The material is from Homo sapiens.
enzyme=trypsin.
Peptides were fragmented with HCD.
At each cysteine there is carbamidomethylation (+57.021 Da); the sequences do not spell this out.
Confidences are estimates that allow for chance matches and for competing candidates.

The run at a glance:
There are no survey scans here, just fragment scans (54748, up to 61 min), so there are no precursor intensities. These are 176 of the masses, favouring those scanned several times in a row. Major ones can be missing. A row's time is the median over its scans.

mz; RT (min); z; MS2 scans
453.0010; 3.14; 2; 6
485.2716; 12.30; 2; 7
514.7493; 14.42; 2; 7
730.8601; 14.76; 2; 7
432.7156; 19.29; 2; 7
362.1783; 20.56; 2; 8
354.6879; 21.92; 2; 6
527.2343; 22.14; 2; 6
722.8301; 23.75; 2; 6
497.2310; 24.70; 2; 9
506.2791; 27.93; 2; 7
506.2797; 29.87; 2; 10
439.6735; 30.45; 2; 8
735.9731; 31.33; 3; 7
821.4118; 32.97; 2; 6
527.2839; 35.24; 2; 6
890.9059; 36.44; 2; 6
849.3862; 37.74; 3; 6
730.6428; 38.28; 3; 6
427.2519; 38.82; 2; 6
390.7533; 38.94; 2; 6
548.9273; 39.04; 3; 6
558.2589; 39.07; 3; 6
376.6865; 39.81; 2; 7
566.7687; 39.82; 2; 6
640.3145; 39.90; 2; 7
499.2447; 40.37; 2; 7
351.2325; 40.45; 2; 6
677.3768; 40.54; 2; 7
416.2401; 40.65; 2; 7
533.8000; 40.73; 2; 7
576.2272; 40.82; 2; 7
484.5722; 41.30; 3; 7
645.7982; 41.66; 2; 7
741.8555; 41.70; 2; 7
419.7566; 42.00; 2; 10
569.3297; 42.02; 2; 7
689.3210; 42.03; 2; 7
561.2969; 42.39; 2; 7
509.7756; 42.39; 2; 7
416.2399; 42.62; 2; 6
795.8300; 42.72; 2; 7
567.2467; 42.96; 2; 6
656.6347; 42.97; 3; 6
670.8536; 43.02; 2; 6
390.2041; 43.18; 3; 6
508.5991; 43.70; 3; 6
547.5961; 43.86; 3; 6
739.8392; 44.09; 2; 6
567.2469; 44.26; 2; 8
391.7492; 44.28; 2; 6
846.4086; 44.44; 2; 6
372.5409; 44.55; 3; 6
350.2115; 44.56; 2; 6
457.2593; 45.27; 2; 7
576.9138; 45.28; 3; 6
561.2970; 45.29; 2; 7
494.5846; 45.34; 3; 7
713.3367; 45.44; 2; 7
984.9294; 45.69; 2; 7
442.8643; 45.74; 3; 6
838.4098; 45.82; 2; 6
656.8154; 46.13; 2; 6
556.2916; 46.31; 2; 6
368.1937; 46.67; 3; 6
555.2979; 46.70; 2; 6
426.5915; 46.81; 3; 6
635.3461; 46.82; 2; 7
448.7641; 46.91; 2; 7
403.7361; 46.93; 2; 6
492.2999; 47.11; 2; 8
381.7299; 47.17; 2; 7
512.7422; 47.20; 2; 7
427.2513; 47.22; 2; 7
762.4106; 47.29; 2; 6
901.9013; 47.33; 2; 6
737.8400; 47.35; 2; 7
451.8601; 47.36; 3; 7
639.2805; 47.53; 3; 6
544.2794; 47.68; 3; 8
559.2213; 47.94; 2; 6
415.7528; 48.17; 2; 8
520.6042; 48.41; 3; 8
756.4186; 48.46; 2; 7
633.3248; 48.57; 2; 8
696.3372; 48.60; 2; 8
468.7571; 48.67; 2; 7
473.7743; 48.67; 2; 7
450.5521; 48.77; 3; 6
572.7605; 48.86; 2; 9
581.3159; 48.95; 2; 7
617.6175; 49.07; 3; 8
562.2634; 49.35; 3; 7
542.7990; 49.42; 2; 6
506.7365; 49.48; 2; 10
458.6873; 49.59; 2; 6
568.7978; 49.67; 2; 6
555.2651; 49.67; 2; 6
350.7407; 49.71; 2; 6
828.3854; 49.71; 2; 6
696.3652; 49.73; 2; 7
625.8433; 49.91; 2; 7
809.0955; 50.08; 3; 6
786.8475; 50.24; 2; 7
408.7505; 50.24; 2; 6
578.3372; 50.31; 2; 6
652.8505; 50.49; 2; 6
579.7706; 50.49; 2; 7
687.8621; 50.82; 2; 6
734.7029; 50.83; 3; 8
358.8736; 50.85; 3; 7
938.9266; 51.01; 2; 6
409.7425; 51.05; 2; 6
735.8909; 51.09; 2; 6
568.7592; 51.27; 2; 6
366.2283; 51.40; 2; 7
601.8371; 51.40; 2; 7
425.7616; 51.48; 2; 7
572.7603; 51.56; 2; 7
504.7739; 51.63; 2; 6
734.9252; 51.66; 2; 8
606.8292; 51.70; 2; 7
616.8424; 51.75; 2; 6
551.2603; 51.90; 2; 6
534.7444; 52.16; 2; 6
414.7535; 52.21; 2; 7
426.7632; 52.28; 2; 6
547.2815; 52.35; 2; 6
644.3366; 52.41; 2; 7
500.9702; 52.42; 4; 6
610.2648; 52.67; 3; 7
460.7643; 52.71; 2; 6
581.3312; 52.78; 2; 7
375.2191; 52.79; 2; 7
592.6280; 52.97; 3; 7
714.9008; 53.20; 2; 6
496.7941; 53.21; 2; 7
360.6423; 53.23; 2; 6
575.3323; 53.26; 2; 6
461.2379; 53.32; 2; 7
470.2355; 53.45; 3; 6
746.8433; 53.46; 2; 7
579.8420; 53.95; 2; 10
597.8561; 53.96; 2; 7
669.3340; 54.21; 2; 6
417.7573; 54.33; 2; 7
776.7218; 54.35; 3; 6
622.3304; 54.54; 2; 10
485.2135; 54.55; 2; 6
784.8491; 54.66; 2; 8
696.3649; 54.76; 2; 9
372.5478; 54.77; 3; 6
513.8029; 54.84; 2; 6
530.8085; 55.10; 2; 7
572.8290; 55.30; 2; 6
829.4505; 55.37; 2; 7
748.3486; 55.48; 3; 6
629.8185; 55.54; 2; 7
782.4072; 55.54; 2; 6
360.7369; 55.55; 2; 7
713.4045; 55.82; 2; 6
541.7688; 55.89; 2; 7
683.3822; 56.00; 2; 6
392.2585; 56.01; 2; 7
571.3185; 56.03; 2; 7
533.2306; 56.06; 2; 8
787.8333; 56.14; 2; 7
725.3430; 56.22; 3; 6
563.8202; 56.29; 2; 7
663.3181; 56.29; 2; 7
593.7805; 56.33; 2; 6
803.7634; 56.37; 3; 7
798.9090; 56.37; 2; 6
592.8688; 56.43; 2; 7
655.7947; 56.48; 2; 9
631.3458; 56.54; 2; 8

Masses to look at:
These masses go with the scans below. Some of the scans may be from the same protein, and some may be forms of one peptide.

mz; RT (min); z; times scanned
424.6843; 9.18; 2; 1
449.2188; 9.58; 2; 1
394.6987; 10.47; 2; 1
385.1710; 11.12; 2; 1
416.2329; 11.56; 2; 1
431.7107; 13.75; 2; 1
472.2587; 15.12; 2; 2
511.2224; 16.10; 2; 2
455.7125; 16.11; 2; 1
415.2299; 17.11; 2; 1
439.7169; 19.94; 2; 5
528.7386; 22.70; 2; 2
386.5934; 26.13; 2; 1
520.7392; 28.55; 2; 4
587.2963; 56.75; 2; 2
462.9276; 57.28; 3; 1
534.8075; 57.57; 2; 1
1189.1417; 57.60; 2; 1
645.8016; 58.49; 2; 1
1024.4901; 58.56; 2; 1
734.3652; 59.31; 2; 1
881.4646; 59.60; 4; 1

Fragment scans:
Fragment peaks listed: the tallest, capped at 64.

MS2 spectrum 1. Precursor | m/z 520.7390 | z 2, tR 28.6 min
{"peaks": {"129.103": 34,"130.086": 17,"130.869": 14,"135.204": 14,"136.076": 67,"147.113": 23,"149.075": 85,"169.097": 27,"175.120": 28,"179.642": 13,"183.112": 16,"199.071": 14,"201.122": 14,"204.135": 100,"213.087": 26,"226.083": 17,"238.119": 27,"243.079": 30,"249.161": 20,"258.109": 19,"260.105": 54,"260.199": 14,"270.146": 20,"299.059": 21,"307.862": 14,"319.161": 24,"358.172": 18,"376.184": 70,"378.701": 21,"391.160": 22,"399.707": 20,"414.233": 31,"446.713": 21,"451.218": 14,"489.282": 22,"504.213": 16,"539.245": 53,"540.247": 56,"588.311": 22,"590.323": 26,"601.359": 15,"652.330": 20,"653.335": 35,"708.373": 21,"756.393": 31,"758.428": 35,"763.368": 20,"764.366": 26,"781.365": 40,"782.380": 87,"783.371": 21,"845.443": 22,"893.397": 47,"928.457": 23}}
Top hit: MQELYGDGK
How sure: firm
From: 17S U2 SnRNP complex component HTATSF1 (HTATSF1, O43719)
Peaks accounted for:
147.11 → y1
204.14 → y2
319.16 → y3
376.18 → y4
539.25 → y5
652.33 → y6
781.37 → y7
260.11 → b2
129.10 → y1-H2O
130.09 → y1-NH3
358.17 → y4-H2O
763.37 → y7-H2O
446.71 → y8-NH3^2
243.08 → b2-NH3
136.08 → imm Y

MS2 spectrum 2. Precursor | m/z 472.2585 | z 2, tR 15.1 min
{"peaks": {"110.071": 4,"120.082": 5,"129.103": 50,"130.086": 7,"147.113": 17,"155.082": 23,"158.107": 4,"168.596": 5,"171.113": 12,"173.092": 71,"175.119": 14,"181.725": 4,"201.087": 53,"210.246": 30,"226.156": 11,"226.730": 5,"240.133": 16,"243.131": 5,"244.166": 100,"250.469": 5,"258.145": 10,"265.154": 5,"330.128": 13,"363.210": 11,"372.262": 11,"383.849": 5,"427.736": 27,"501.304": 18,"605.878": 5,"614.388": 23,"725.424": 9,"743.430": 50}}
Top hit: AEELEKPK
How sure: firm
From: Craniofacial development protein 1 (CFDP1, Q9UEE9)
Peaks accounted for:
147.11 → y1
244.17 → y2
372.26 → y3
501.30 → y4
614.39 → y5
743.43 → y6
201.09 → b2
330.13 → b3
129.10 → y1-H2O
130.09 → y1-NH3
226.16 → y2-H2O
725.42 → y6-H2O
363.21 → y6-H2O^2
427.74 → y7-H2O^2
173.09 → a2
240.13 → int EK-H2O
258.15 → int EK

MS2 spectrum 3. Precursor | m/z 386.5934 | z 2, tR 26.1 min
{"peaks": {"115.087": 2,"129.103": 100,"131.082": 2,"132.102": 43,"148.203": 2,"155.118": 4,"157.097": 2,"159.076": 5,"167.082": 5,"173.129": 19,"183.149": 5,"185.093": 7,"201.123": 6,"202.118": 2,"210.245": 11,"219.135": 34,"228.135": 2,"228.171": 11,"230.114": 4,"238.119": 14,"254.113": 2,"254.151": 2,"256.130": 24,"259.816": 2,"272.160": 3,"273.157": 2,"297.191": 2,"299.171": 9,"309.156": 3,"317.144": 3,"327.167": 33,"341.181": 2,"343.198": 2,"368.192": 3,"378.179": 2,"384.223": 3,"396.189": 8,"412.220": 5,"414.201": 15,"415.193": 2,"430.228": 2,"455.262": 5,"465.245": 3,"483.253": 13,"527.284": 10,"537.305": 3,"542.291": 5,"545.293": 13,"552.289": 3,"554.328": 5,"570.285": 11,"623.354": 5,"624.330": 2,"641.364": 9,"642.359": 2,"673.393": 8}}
Top hit: not identified

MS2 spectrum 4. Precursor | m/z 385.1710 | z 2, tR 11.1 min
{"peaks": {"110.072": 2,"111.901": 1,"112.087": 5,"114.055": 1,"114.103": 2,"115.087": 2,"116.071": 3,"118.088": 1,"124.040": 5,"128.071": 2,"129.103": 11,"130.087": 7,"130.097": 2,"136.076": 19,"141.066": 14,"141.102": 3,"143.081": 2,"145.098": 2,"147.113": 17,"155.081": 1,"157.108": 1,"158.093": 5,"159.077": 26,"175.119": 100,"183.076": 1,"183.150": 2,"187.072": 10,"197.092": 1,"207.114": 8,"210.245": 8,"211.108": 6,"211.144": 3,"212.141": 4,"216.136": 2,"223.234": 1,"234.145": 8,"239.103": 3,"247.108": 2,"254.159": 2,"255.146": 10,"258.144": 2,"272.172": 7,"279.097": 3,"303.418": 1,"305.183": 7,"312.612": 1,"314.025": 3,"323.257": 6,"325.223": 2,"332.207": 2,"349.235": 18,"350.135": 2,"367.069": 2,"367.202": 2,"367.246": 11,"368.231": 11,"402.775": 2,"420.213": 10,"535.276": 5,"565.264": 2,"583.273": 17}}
Top hit: GEYDASK
How sure: firm
From: 17S U2 SnRNP complex component HTATSF1 (HTATSF1, O43719)
Peaks accounted for:
147.11 → y1
234.15 → y2
305.18 → y3
420.21 → y4
583.27 → y5
187.07 → b2
350.14 → b3
129.10 → y1-H2O
130.09 → y1-NH3
216.14 → y2-H2O
565.26 → y5-H2O
159.08 → a2
136.08 → imm Y

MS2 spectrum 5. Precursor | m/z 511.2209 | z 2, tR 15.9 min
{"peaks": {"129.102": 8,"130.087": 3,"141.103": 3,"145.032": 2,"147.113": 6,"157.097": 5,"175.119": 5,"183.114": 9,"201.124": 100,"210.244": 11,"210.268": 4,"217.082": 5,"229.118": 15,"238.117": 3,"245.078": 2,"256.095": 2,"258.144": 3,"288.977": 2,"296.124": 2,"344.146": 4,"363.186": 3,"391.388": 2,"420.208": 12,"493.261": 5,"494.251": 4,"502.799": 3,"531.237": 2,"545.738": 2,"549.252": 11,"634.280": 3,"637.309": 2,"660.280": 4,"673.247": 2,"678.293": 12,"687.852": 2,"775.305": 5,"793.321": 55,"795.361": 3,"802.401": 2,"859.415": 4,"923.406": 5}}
Top hit: DLDEEGSEK
How sure: firm
From: 17S U2 SnRNP complex component HTATSF1 (HTATSF1, O43719)
Peaks accounted for:
147.11 → y1
363.19 → y3
420.21 → y4
549.25 → y5
678.29 → y6
793.32 → y7
229.12 → b2
344.15 → b3
129.10 → y1-H2O
130.09 → y1-NH3
258.14 → y2-H2O
531.24 → y5-H2O
660.28 → y6-H2O
775.31 → y7-H2O
201.12 → a2
217.08 → int SE
245.08 → int DE

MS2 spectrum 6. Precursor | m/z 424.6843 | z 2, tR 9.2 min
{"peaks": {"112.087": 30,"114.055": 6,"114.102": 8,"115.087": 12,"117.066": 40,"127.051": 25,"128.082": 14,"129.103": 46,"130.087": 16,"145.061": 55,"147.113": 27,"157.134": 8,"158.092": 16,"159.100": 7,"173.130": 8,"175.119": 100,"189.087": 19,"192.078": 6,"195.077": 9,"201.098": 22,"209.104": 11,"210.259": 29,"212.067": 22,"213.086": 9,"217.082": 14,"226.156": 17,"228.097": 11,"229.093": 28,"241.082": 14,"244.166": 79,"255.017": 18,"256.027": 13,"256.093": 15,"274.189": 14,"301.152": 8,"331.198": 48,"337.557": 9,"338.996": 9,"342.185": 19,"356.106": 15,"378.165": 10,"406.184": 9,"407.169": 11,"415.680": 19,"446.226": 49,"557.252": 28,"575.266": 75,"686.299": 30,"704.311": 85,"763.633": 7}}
Top hit: GSEEDSPK
How sure: firm
From: 17S U2 SnRNP complex component HTATSF1 (HTATSF1, O43719)
Peaks accounted for:
147.11 → y1
244.17 → y2
331.20 → y3
446.23 → y4
575.27 → y5
704.31 → y6
145.06 → b2
129.10 → y1-H2O
130.09 → y1-NH3
226.16 → y2-H2O
557.25 → y5-H2O
686.30 → y6-H2O
127.05 → b2-H2O
256.09 → b3-H2O
117.07 → a2
415.68 → precursor-H2O^2
189.09 → int SE-CO
217.08 → int SE

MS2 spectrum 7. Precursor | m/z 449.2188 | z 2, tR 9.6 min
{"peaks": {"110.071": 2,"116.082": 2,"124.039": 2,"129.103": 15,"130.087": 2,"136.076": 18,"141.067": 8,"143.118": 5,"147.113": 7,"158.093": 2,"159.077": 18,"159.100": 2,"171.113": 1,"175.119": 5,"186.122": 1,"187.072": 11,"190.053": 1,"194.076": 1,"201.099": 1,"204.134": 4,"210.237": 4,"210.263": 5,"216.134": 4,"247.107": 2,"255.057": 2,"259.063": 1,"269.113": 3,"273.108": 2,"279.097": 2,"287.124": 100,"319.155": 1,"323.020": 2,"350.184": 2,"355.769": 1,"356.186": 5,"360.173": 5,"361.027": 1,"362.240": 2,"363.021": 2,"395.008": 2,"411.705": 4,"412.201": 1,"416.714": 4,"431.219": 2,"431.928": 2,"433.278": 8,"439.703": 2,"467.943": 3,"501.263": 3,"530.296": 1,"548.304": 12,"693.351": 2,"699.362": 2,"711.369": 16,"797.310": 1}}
Relative to scan 4, the neutral mass is about 128.10 Da heavier. Shared peaks include scan 4's b2 and y1. Shifted by that mass: scan 4's y2 to 362.24 (y3 here), y3 to 433.28 (y4 here), y4 to 548.30 (y5 here), y5 to 711.37 (y6 here).
Top hit: GEYDASKK
How sure: firm
From: 17S U2 SnRNP complex component HTATSF1 (HTATSF1, O43719)
Peaks accounted for:
147.11 → y1
362.24 → y3
433.28 → y4
548.30 → y5
711.37 → y6
356.19 → y6^2
187.07 → b2
129.10 → y1-H2O
130.09 → y1-NH3
530.30 → y5-H2O
693.35 → y6-H2O
411.71 → y7-H2O^2
412.20 → y7-NH3^2
159.08 → a2
136.08 → imm Y

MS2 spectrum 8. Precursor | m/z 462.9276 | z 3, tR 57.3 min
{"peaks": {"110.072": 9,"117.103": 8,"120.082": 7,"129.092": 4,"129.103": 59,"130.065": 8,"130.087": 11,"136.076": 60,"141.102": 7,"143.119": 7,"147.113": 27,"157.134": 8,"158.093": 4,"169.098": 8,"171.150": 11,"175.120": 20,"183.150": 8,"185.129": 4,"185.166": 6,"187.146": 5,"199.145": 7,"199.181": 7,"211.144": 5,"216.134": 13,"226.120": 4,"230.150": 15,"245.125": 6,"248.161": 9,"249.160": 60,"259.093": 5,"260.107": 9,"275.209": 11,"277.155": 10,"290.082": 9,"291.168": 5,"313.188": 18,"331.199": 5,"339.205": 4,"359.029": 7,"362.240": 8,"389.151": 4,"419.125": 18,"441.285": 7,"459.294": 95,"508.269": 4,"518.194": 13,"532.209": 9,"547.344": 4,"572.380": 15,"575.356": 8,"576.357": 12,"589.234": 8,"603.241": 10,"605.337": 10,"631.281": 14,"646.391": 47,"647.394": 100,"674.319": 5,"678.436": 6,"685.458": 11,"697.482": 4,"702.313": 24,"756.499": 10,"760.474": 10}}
Top hit: VCEEIAIIPSKK
How sure: firm
From: Small ribosomal subunit protein eS17 (RPS17, P08708)
Peaks accounted for:
147.11 → y1
275.21 → y2
362.24 → y3
459.29 → y4
230.15 → y4^2
572.38 → y5
685.46 → y6
756.50 → y7
260.11 → b2
389.15 → b3
518.19 → b4
631.28 → b5
702.31 → b6
129.10 → y1-H2O
130.09 → y1-NH3
441.29 → y4-H2O
674.32 → a6
313.19 → int PSK
419.13 → int CEE
532.21 → int CEEI

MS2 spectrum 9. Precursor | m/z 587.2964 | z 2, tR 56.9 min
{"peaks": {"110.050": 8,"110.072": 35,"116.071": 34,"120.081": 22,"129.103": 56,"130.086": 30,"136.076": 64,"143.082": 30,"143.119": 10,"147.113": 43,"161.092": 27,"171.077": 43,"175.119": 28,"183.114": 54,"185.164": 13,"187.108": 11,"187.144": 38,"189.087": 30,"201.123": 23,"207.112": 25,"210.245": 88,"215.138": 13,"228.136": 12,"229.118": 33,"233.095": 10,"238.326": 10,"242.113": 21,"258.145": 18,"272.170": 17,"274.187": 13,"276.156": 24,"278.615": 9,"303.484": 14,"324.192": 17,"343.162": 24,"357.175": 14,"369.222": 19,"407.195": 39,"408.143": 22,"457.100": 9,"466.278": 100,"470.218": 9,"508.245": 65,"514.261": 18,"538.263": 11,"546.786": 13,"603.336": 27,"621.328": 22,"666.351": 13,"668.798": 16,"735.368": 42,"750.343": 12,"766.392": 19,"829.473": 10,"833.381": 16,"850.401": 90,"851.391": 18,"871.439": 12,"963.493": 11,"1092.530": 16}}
Top hit: [Gln->pyro-Glu]-QVLDNLTMEK
How sure: firm
From: Keratin, type I cytoskeletal 9 (KRT9, P35527) (or a close relative), a common contaminant
Peaks accounted for:
147.11 → y1
276.16 → y2
407.20 → y3
508.25 → y4
621.33 → y5
735.37 → y6
850.40 → y7
963.49 → y8
324.19 → b3
666.35 → b6
129.10 → y1-H2O
130.09 → y1-NH3
258.15 → y2-H2O
833.38 → y7-NH3
183.11 → a2
343.16 → int LDN
Another precursor seems to contribute: STAYEDYYYHPPPR (3+, m/z 586.93): y1 175.12, b2 189.09, y2 272.17, y3 369.22, y4 466.28, y5 603.34, y8 1092.53

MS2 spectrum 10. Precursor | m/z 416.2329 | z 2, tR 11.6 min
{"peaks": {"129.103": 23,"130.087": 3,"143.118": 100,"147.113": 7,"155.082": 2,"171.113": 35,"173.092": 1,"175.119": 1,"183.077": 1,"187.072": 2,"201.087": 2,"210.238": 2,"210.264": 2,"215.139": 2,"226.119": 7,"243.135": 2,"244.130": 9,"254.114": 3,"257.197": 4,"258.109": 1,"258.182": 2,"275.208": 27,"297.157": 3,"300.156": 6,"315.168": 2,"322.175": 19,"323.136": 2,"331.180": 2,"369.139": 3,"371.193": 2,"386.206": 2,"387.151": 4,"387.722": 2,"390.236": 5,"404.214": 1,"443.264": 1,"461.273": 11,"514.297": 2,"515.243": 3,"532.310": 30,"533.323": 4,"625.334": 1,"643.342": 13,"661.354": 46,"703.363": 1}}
Top hit: GLEAADKK
How sure: firm
From: 17S U2 SnRNP complex component HTATSF1 (HTATSF1, O43719)
Peaks accounted for:
147.11 → y1
275.21 → y2
390.24 → y3
461.27 → y4
532.31 → y5
661.35 → y6
331.18 → y6^2
387.72 → y7^2
171.11 → b2
300.16 → b3
371.19 → b4
129.10 → y1-H2O
130.09 → y1-NH3
257.20 → y2-H2O
258.18 → y2-NH3
443.26 → y4-H2O
514.30 → y5-H2O
643.34 → y6-H2O
322.18 → y6-H2O^2
143.12 → a2
173.09 → int EA-CO
183.08 → int EA-H2O
187.07 → int AD
201.09 → int EA
215.14 → int LE-CO
243.14 → int LE
244.13 → int DK
258.11 → int AAD
315.17 → int ADK
386.21 → int AADK
387.15 → int EAAD

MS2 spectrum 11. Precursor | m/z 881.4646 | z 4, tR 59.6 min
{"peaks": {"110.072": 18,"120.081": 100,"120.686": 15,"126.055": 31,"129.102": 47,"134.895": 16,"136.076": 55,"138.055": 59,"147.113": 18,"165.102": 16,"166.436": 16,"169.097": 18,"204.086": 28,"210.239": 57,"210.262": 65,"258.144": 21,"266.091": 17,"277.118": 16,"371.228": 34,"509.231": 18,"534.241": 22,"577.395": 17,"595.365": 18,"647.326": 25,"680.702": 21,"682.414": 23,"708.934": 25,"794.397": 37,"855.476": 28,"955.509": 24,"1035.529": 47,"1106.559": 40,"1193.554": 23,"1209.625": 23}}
Top hit: KELVVALSHLVVQYESNFCTVALQFIEEEK
How sure: good
From: Regulatory-associated protein of mTOR (RPTOR, Q8N122)
Peaks accounted for:
147.11 → y1
534.24 → y4
647.33 → y5
794.40 → y6
1035.53 → y8
1106.56 → y9
258.14 → b2
371.23 → b3
595.37 → b11^2
708.93 → b13^2
955.51 → b17^2
129.10 → y1-H2O
110.07 → imm H
120.08 → imm F
136.08 → imm Y

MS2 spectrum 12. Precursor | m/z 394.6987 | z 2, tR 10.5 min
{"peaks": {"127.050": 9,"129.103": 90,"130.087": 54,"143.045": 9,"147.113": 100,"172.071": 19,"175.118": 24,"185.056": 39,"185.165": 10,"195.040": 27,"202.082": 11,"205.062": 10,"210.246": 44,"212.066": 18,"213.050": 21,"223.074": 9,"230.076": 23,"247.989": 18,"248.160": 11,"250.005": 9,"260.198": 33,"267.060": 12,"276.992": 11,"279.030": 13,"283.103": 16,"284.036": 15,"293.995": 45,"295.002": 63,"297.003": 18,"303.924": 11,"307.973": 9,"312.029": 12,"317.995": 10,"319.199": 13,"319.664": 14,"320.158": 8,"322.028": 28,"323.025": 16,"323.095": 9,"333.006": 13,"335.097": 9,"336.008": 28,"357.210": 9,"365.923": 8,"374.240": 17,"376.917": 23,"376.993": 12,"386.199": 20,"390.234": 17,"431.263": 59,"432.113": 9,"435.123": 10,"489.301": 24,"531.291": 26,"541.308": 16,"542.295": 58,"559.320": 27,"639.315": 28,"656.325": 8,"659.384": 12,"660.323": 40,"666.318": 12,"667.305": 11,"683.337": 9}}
Top hit: DNQGNLK
How sure: firm
From: 17S U2 SnRNP complex component HTATSF1 (HTATSF1, O43719)
Peaks accounted for:
147.11 → y1
260.20 → y2
374.24 → y3
431.26 → y4
559.32 → y5
230.08 → b2
129.10 → y1-H2O
130.09 → y1-NH3
357.21 → y3-NH3
542.30 → y5-NH3
212.07 → b2-H2O
213.05 → b2-NH3
202.08 → a2

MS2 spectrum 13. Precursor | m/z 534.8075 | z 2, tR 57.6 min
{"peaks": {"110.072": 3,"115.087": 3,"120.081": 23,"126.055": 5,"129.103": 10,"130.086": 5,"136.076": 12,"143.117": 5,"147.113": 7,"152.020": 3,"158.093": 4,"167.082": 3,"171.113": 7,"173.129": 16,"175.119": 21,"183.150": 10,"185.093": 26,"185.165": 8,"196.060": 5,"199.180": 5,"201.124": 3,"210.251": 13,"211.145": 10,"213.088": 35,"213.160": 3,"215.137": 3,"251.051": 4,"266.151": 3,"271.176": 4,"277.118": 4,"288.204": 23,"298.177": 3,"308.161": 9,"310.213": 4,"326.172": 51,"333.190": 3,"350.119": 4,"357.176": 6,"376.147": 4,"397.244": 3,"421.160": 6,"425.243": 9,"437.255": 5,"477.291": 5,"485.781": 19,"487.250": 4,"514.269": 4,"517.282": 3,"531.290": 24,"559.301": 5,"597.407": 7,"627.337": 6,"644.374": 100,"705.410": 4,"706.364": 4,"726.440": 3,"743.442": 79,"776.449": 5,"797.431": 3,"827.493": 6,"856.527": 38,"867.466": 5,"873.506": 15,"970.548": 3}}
Top hit: DPLVLNEIR
How sure: firm
From: 17S U2 SnRNP complex component HTATSF1 (HTATSF1, O43719)
Peaks accounted for:
175.12 → y1
288.20 → y2
531.29 → y4
266.15 → y4^2
644.37 → y5
743.44 → y6
856.53 → y7
477.29 → y8^2
213.09 → b2
326.17 → b3
425.24 → b4
158.09 → y1-NH3
271.18 → y2-NH3
308.16 → b3-H2O
185.09 → a2
298.18 → a3
397.24 → a4
183.15 → int PL-CO
185.17 → int LV-CO
211.15 → int PL
213.16 → int LV
310.21 → int PLV
357.18 → int LNE

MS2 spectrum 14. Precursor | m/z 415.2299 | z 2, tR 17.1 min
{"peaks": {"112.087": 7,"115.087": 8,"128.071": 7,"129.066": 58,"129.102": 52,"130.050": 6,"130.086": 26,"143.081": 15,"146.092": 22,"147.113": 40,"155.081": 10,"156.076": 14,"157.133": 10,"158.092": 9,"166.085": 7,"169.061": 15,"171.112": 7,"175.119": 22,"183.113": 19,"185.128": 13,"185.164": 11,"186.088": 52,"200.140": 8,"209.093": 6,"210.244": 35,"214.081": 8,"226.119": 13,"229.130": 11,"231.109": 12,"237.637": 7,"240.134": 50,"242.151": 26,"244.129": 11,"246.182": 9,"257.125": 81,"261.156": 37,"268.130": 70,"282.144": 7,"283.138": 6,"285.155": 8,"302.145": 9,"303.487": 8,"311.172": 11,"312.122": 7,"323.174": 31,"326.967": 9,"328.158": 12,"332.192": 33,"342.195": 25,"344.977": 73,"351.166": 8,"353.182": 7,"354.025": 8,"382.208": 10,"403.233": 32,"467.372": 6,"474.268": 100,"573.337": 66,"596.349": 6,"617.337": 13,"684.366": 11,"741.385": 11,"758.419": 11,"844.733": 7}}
Top hit: AGQVAAANK
How sure: firm
From: Small ribosomal subunit protein eS19 (RPS19, P39019)
Peaks accounted for:
147.11 → y1
261.16 → y2
332.19 → y3
403.23 → y4
474.27 → y5
237.64 → y5^2
573.34 → y6
758.42 → y8
129.07 → b2
257.13 → b3
129.10 → y1-H2O
130.09 → y1-NH3
244.13 → y2-NH3
684.37 → y7-NH3
741.39 → y8-NH3
229.13 → a3
242.15 → int VAA
285.16 → int GQV

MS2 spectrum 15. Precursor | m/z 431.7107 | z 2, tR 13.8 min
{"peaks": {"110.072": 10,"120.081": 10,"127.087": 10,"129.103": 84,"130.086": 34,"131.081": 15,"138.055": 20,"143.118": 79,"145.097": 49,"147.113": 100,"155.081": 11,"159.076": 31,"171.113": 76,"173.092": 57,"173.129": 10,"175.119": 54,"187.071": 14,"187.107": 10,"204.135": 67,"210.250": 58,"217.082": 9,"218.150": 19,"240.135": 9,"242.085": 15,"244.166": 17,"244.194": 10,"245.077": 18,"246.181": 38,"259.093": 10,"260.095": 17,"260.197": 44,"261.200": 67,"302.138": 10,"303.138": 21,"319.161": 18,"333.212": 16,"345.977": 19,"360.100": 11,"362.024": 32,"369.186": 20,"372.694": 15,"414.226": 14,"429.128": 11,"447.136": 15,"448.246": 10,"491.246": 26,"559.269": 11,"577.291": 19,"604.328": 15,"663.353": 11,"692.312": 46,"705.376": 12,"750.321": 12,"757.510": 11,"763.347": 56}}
Top hit: VADEDSVK
How sure: firm
From: Terminal nucleotidyltransferase 4B (TENT4B, Q8NDF8)
Peaks accounted for:
147.11 → y1
246.18 → y2
333.21 → y3
448.25 → y4
577.29 → y5
692.31 → y6
763.35 → y7
171.11 → b2
129.10 → y1-H2O
130.09 → y1-NH3
559.27 → y5-H2O
143.12 → a2
302.14 → int DSV
447.14 → int DEDS

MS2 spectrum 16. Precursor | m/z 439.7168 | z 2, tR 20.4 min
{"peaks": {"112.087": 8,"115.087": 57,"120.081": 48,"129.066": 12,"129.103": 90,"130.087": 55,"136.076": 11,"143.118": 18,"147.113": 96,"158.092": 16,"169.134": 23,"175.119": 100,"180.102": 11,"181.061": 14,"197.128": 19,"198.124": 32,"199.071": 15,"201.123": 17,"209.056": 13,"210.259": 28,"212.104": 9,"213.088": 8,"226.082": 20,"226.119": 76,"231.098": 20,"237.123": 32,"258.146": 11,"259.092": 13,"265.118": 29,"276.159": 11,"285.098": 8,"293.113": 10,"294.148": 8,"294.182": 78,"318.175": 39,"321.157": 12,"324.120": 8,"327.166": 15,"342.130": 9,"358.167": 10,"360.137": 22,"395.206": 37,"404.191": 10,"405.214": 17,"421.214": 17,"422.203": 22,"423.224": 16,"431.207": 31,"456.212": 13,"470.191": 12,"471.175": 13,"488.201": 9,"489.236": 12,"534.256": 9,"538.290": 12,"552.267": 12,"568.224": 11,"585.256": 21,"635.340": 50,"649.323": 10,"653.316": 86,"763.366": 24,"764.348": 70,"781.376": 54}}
Top hit: PQTEEFK
How sure: firm
From: 17S U2 SnRNP complex component HTATSF1 (HTATSF1, O43719)
Peaks accounted for:
147.11 → y1
294.18 → y2
423.22 → y3
552.27 → y4
653.32 → y5
781.38 → y6
226.12 → b2
327.17 → b3
456.21 → b4
585.26 → b5
129.10 → y1-H2O
130.09 → y1-NH3
405.21 → y3-H2O
534.26 → y4-H2O
763.37 → y6-H2O
764.35 → y6-NH3
568.22 → b5-NH3
198.12 → a2
431.21 → precursor-NH3^2
213.09 → int TE-H2O
231.10 → int TE
259.09 → int EE
488.20 → int QTEE
120.08 → imm F

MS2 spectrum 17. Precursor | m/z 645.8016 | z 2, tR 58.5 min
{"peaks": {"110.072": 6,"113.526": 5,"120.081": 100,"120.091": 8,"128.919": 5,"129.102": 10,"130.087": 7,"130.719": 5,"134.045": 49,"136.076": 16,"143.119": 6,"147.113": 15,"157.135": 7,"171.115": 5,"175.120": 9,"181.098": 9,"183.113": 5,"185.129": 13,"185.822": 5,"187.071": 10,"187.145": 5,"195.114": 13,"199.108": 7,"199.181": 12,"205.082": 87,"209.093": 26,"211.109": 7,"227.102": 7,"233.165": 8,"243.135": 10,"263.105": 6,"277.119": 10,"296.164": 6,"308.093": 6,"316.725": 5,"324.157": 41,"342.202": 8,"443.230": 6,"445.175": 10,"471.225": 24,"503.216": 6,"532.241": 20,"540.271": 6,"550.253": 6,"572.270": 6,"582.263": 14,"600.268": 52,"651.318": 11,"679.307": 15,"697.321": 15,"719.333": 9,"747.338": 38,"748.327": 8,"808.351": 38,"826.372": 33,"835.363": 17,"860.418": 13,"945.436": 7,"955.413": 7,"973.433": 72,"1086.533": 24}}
Top hit: EPPPEFEFIAD
How sure: firm
From: Splicing factor 3A subunit 1 (SF3A1, Q15459)
Peaks accounted for:
134.05 → y1
205.08 → y2
227.10 → b2
324.16 → b3
550.25 → b5
697.32 → b6
826.37 → b7
973.43 → b8
187.07 → y2-H2O
209.09 → b2-H2O
532.24 → b5-H2O
679.31 → b6-H2O
808.35 → b7-H2O
199.11 → a2
296.16 → a3
945.44 → a8
157.14 → int IA-CO
185.13 → int IA
195.11 → int PP
277.12 → int EF
471.23 → int PPEF
503.22 → int PEFE
600.27 → int PPEFE
747.34 → int PPEFEF
120.08 → imm F

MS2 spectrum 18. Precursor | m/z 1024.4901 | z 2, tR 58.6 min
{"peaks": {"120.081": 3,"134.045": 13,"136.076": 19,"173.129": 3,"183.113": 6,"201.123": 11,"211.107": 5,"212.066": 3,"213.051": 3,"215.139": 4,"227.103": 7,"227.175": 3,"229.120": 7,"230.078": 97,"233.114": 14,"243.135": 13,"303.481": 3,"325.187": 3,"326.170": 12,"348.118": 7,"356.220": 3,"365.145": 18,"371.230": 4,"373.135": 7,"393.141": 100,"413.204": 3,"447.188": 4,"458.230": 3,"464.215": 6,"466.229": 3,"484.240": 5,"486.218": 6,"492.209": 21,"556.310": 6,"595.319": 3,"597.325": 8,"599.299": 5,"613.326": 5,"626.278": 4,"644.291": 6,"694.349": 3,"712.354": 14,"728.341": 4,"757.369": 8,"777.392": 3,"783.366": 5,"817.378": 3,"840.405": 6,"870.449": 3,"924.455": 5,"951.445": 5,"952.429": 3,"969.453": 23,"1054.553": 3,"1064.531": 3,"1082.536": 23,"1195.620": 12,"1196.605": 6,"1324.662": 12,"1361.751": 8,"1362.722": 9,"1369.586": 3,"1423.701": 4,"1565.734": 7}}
Top hit: DNYVPEVSALDQEIIEVD
How sure: tentative
From: Small ribosomal subunit protein eS17 (RPS17, P08708), if the peptide is right
Peaks accounted for:
134.05 → y1
233.11 → y2
230.08 → b2
393.14 → b3
492.21 → b4
817.38 → b7
212.07 → b2-H2O
213.05 → b2-NH3
365.15 → a3
464.22 → a4
201.12 → int EV-CO
211.11 → int EV-H2O
215.14 → int EI-CO
227.10 → int PE
227.18 → int II
229.12 → int EV
243.14 → int EI
326.17 → int VPE
356.22 → int EII
371.23 → int VSAL
373.14 → int DQE
413.20 → int PEVS
484.24 → int PEVSA
486.22 → int LDQE
597.33 → int PEVSAL
136.08 → imm Y

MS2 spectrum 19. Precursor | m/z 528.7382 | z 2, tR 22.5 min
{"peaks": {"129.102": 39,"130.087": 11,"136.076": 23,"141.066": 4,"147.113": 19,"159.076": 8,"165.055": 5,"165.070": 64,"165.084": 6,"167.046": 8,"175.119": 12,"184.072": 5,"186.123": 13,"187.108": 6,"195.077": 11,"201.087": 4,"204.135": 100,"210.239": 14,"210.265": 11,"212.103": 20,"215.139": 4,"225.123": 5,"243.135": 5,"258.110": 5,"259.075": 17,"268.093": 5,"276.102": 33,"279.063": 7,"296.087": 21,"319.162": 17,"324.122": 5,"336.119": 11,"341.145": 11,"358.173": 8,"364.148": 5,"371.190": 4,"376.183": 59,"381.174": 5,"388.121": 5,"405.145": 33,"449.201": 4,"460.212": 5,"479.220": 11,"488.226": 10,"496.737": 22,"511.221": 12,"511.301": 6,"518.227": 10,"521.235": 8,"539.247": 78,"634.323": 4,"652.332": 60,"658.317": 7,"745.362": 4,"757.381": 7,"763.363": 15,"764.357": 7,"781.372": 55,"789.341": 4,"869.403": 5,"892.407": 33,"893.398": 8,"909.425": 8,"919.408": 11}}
Against scan 1, the neutral mass is about 16.00 Da heavier. Shared peaks include scan 1's y1, y2, y3, y4, y5, y6 and y7. Shifted by that mass: scan 1's b2 to 276.10.
Top hit: M[Oxidation]QELYGDGK
How sure: firm
From: 17S U2 SnRNP complex component HTATSF1 (HTATSF1, O43719)
Peaks accounted for:
147.11 → y1
204.14 → y2
319.16 → y3
376.18 → y4
539.25 → y5
652.33 → y6
781.37 → y7
909.43 → y8
276.10 → b2
405.15 → b3
518.23 → b4
129.10 → y1-H2O
130.09 → y1-NH3
186.12 → y2-H2O
187.11 → y2-NH3
358.17 → y4-H2O
521.24 → y5-H2O
634.32 → y6-H2O
763.36 → y7-H2O
892.41 → y8-NH3
212.10 → b2-CH4SO
259.08 → b2-NH3
341.15 → b3-CH4SO
388.12 → b3-NH3
789.34 → b7-CH4SO
496.74 → precursor-CH4SO^2
215.14 → int EL-CO
225.12 → int EL-H2O
243.14 → int EL
258.11 → int QE
336.12 → int YGD
371.19 → int QEL
449.20 → int LYGD
136.08 → imm Y

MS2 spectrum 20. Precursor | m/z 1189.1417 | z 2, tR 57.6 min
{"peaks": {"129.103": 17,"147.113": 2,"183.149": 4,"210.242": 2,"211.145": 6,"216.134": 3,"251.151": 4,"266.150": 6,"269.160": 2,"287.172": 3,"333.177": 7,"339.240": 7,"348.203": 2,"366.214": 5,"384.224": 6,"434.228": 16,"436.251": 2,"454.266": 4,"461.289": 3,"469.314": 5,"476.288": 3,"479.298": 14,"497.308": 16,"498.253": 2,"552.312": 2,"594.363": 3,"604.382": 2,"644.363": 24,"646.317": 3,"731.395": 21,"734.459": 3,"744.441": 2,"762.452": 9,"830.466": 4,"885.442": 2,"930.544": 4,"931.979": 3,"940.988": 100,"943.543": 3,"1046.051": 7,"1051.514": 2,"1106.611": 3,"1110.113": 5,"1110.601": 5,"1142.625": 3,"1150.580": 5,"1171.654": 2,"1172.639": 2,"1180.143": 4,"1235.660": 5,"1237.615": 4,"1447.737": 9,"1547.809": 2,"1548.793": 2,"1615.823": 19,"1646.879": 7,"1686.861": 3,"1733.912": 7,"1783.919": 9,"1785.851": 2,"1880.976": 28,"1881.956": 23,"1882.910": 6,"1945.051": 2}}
Top hit: ASKPLPPAPAPDEYLVSPITGEK
How sure: firm
From: Splicing factor 3A subunit 1 (SF3A1, Q15459)
Peaks accounted for:
147.11 → y1
333.18 → y3
434.23 → y4
644.36 → y6
731.40 → y7
830.47 → y8
943.54 → y9
1106.61 → y10
1235.66 → y11
1447.74 → y13
1615.82 → y15
1686.86 → y16
1783.92 → y17
1880.98 → y18
940.99 → y18^2
1046.05 → y20^2
1110.11 → y21^2
287.17 → b3
384.22 → b4
497.31 → b5
594.36 → b6
762.45 → b8
930.54 → b10
1142.63 → b12
1547.81 → b15
1646.88 → b16
1733.91 → b17
129.10 → y1-H2O
931.98 → y18-H2O^2
269.16 → b3-H2O
366.21 → b4-H2O
479.30 → b5-H2O
744.44 → b8-H2O
469.31 → a5
734.46 → a8
1180.14 → precursor-H2O^2
183.15 → int PL-CO
211.15 → int PL
216.13 → int SK
266.15 → int PPA
339.24 → int KPL
476.29 → int PLPPA
498.25 → int PITGE

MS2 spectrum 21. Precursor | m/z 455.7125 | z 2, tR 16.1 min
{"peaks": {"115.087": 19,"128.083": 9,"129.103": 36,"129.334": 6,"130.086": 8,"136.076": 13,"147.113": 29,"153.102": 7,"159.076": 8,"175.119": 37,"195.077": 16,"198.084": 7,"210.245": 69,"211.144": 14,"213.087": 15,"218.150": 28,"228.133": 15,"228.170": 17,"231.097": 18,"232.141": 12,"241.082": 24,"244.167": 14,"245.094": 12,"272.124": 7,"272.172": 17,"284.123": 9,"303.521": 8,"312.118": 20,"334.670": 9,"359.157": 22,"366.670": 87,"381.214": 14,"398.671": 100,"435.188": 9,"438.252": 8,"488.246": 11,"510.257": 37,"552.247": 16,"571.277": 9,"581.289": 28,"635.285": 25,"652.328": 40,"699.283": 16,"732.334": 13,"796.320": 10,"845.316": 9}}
Top hit: EEAAEYAK
How sure: firm
From: Small ribosomal subunit protein eS6 (RPS6, P62753)
Peaks accounted for:
147.11 → y1
218.15 → y2
381.21 → y3
510.26 → y4
581.29 → y5
652.33 → y6
129.10 → y1-H2O
130.09 → y1-NH3
241.08 → b2-H2O
312.12 → b3-H2O
231.10 → a2
272.12 → int EAA
435.19 → int AAEY
136.08 → imm Y

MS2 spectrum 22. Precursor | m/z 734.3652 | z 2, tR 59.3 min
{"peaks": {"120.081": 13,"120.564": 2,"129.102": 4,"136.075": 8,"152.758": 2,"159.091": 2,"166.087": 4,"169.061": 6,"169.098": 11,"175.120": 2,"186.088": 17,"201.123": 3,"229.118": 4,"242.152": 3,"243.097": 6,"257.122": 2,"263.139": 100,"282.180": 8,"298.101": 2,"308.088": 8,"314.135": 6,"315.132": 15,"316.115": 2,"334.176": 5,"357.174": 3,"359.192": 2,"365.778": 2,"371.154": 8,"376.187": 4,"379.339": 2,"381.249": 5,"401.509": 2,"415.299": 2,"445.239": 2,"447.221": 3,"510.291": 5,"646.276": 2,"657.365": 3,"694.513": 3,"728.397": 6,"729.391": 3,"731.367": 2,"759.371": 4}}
Top hit: GQEYPAIVEFAPF
How sure: firm
From: Regulator of nonsense transcripts 3B (UPF3B, Q9BZI7)
Peaks accounted for:
166.09 → y1
263.14 → y2
334.18 → y3
186.09 → b2
315.13 → b3
646.28 → b6
759.37 → b7
169.06 → b2-NH3
298.10 → b3-NH3
169.10 → int PA
201.12 → int VE-CO
229.12 → int VE
282.18 → int PAI
376.19 → int VEF
381.25 → int PAIV
510.29 → int PAIVE
657.37 → int PAIVEF
120.08 → imm F
136.08 → imm Y

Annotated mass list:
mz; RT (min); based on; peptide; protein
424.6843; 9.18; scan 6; GSEEDSPK; HTATSF1
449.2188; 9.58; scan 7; GEYDASKK; HTATSF1
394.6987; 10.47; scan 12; DNQGNLK; HTATSF1
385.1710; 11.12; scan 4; GEYDASK; HTATSF1
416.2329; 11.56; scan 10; GLEAADKK; HTATSF1
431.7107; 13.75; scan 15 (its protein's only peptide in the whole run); VADEDSVK; TENT4B (rests on one peptide)
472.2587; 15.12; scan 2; AEELEKPK; CFDP1
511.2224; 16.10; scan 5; DLDEEGSEK; HTATSF1
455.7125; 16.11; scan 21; EEAAEYAK; RPS6
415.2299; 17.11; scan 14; AGQVAAANK; RPS19
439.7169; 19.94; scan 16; PQTEEFK; HTATSF1
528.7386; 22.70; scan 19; M[Oxidation]QELYGDGK; HTATSF1
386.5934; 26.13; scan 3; no label; -
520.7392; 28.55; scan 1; MQELYGDGK; HTATSF1
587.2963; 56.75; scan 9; [Gln->pyro-Glu]-QVLDNLTMEK; KRT9 (or a close relative), a contaminant
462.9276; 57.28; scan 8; VCEEIAIIPSKK; RPS17
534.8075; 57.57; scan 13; DPLVLNEIR; HTATSF1
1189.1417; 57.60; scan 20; ASKPLPPAPAPDEYLVSPITGEK; SF3A1
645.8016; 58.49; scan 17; EPPPEFEFIAD; SF3A1
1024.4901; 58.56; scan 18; DNYVPEVSALDQEIIEVD (uncertain); RPS17, if the peptide is right
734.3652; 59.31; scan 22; GQEYPAIVEFAPF; UPF3B
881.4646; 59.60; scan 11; KELVVALSHLVVQYESNFCTVALQFIEEEK; RPTOR

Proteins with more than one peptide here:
- Scans 1, 4, 5, 6, 7, 10, 12, 13, 16 and 19: 9 peptides of 17S U2 SnRNP complex component HTATSF1 (HTATSF1, O43719). These scans cover residues 18-26, 163-169, 175-181, 222-229, 280-288, 493-500, 573-581 and 655-662 of its 755 residues.
- Scans 17 and 20: 2 peptides of Splicing factor 3A subunit 1 (SF3A1, Q15459). These scans cover residues 145-155 and 397-419 of its 793 residues.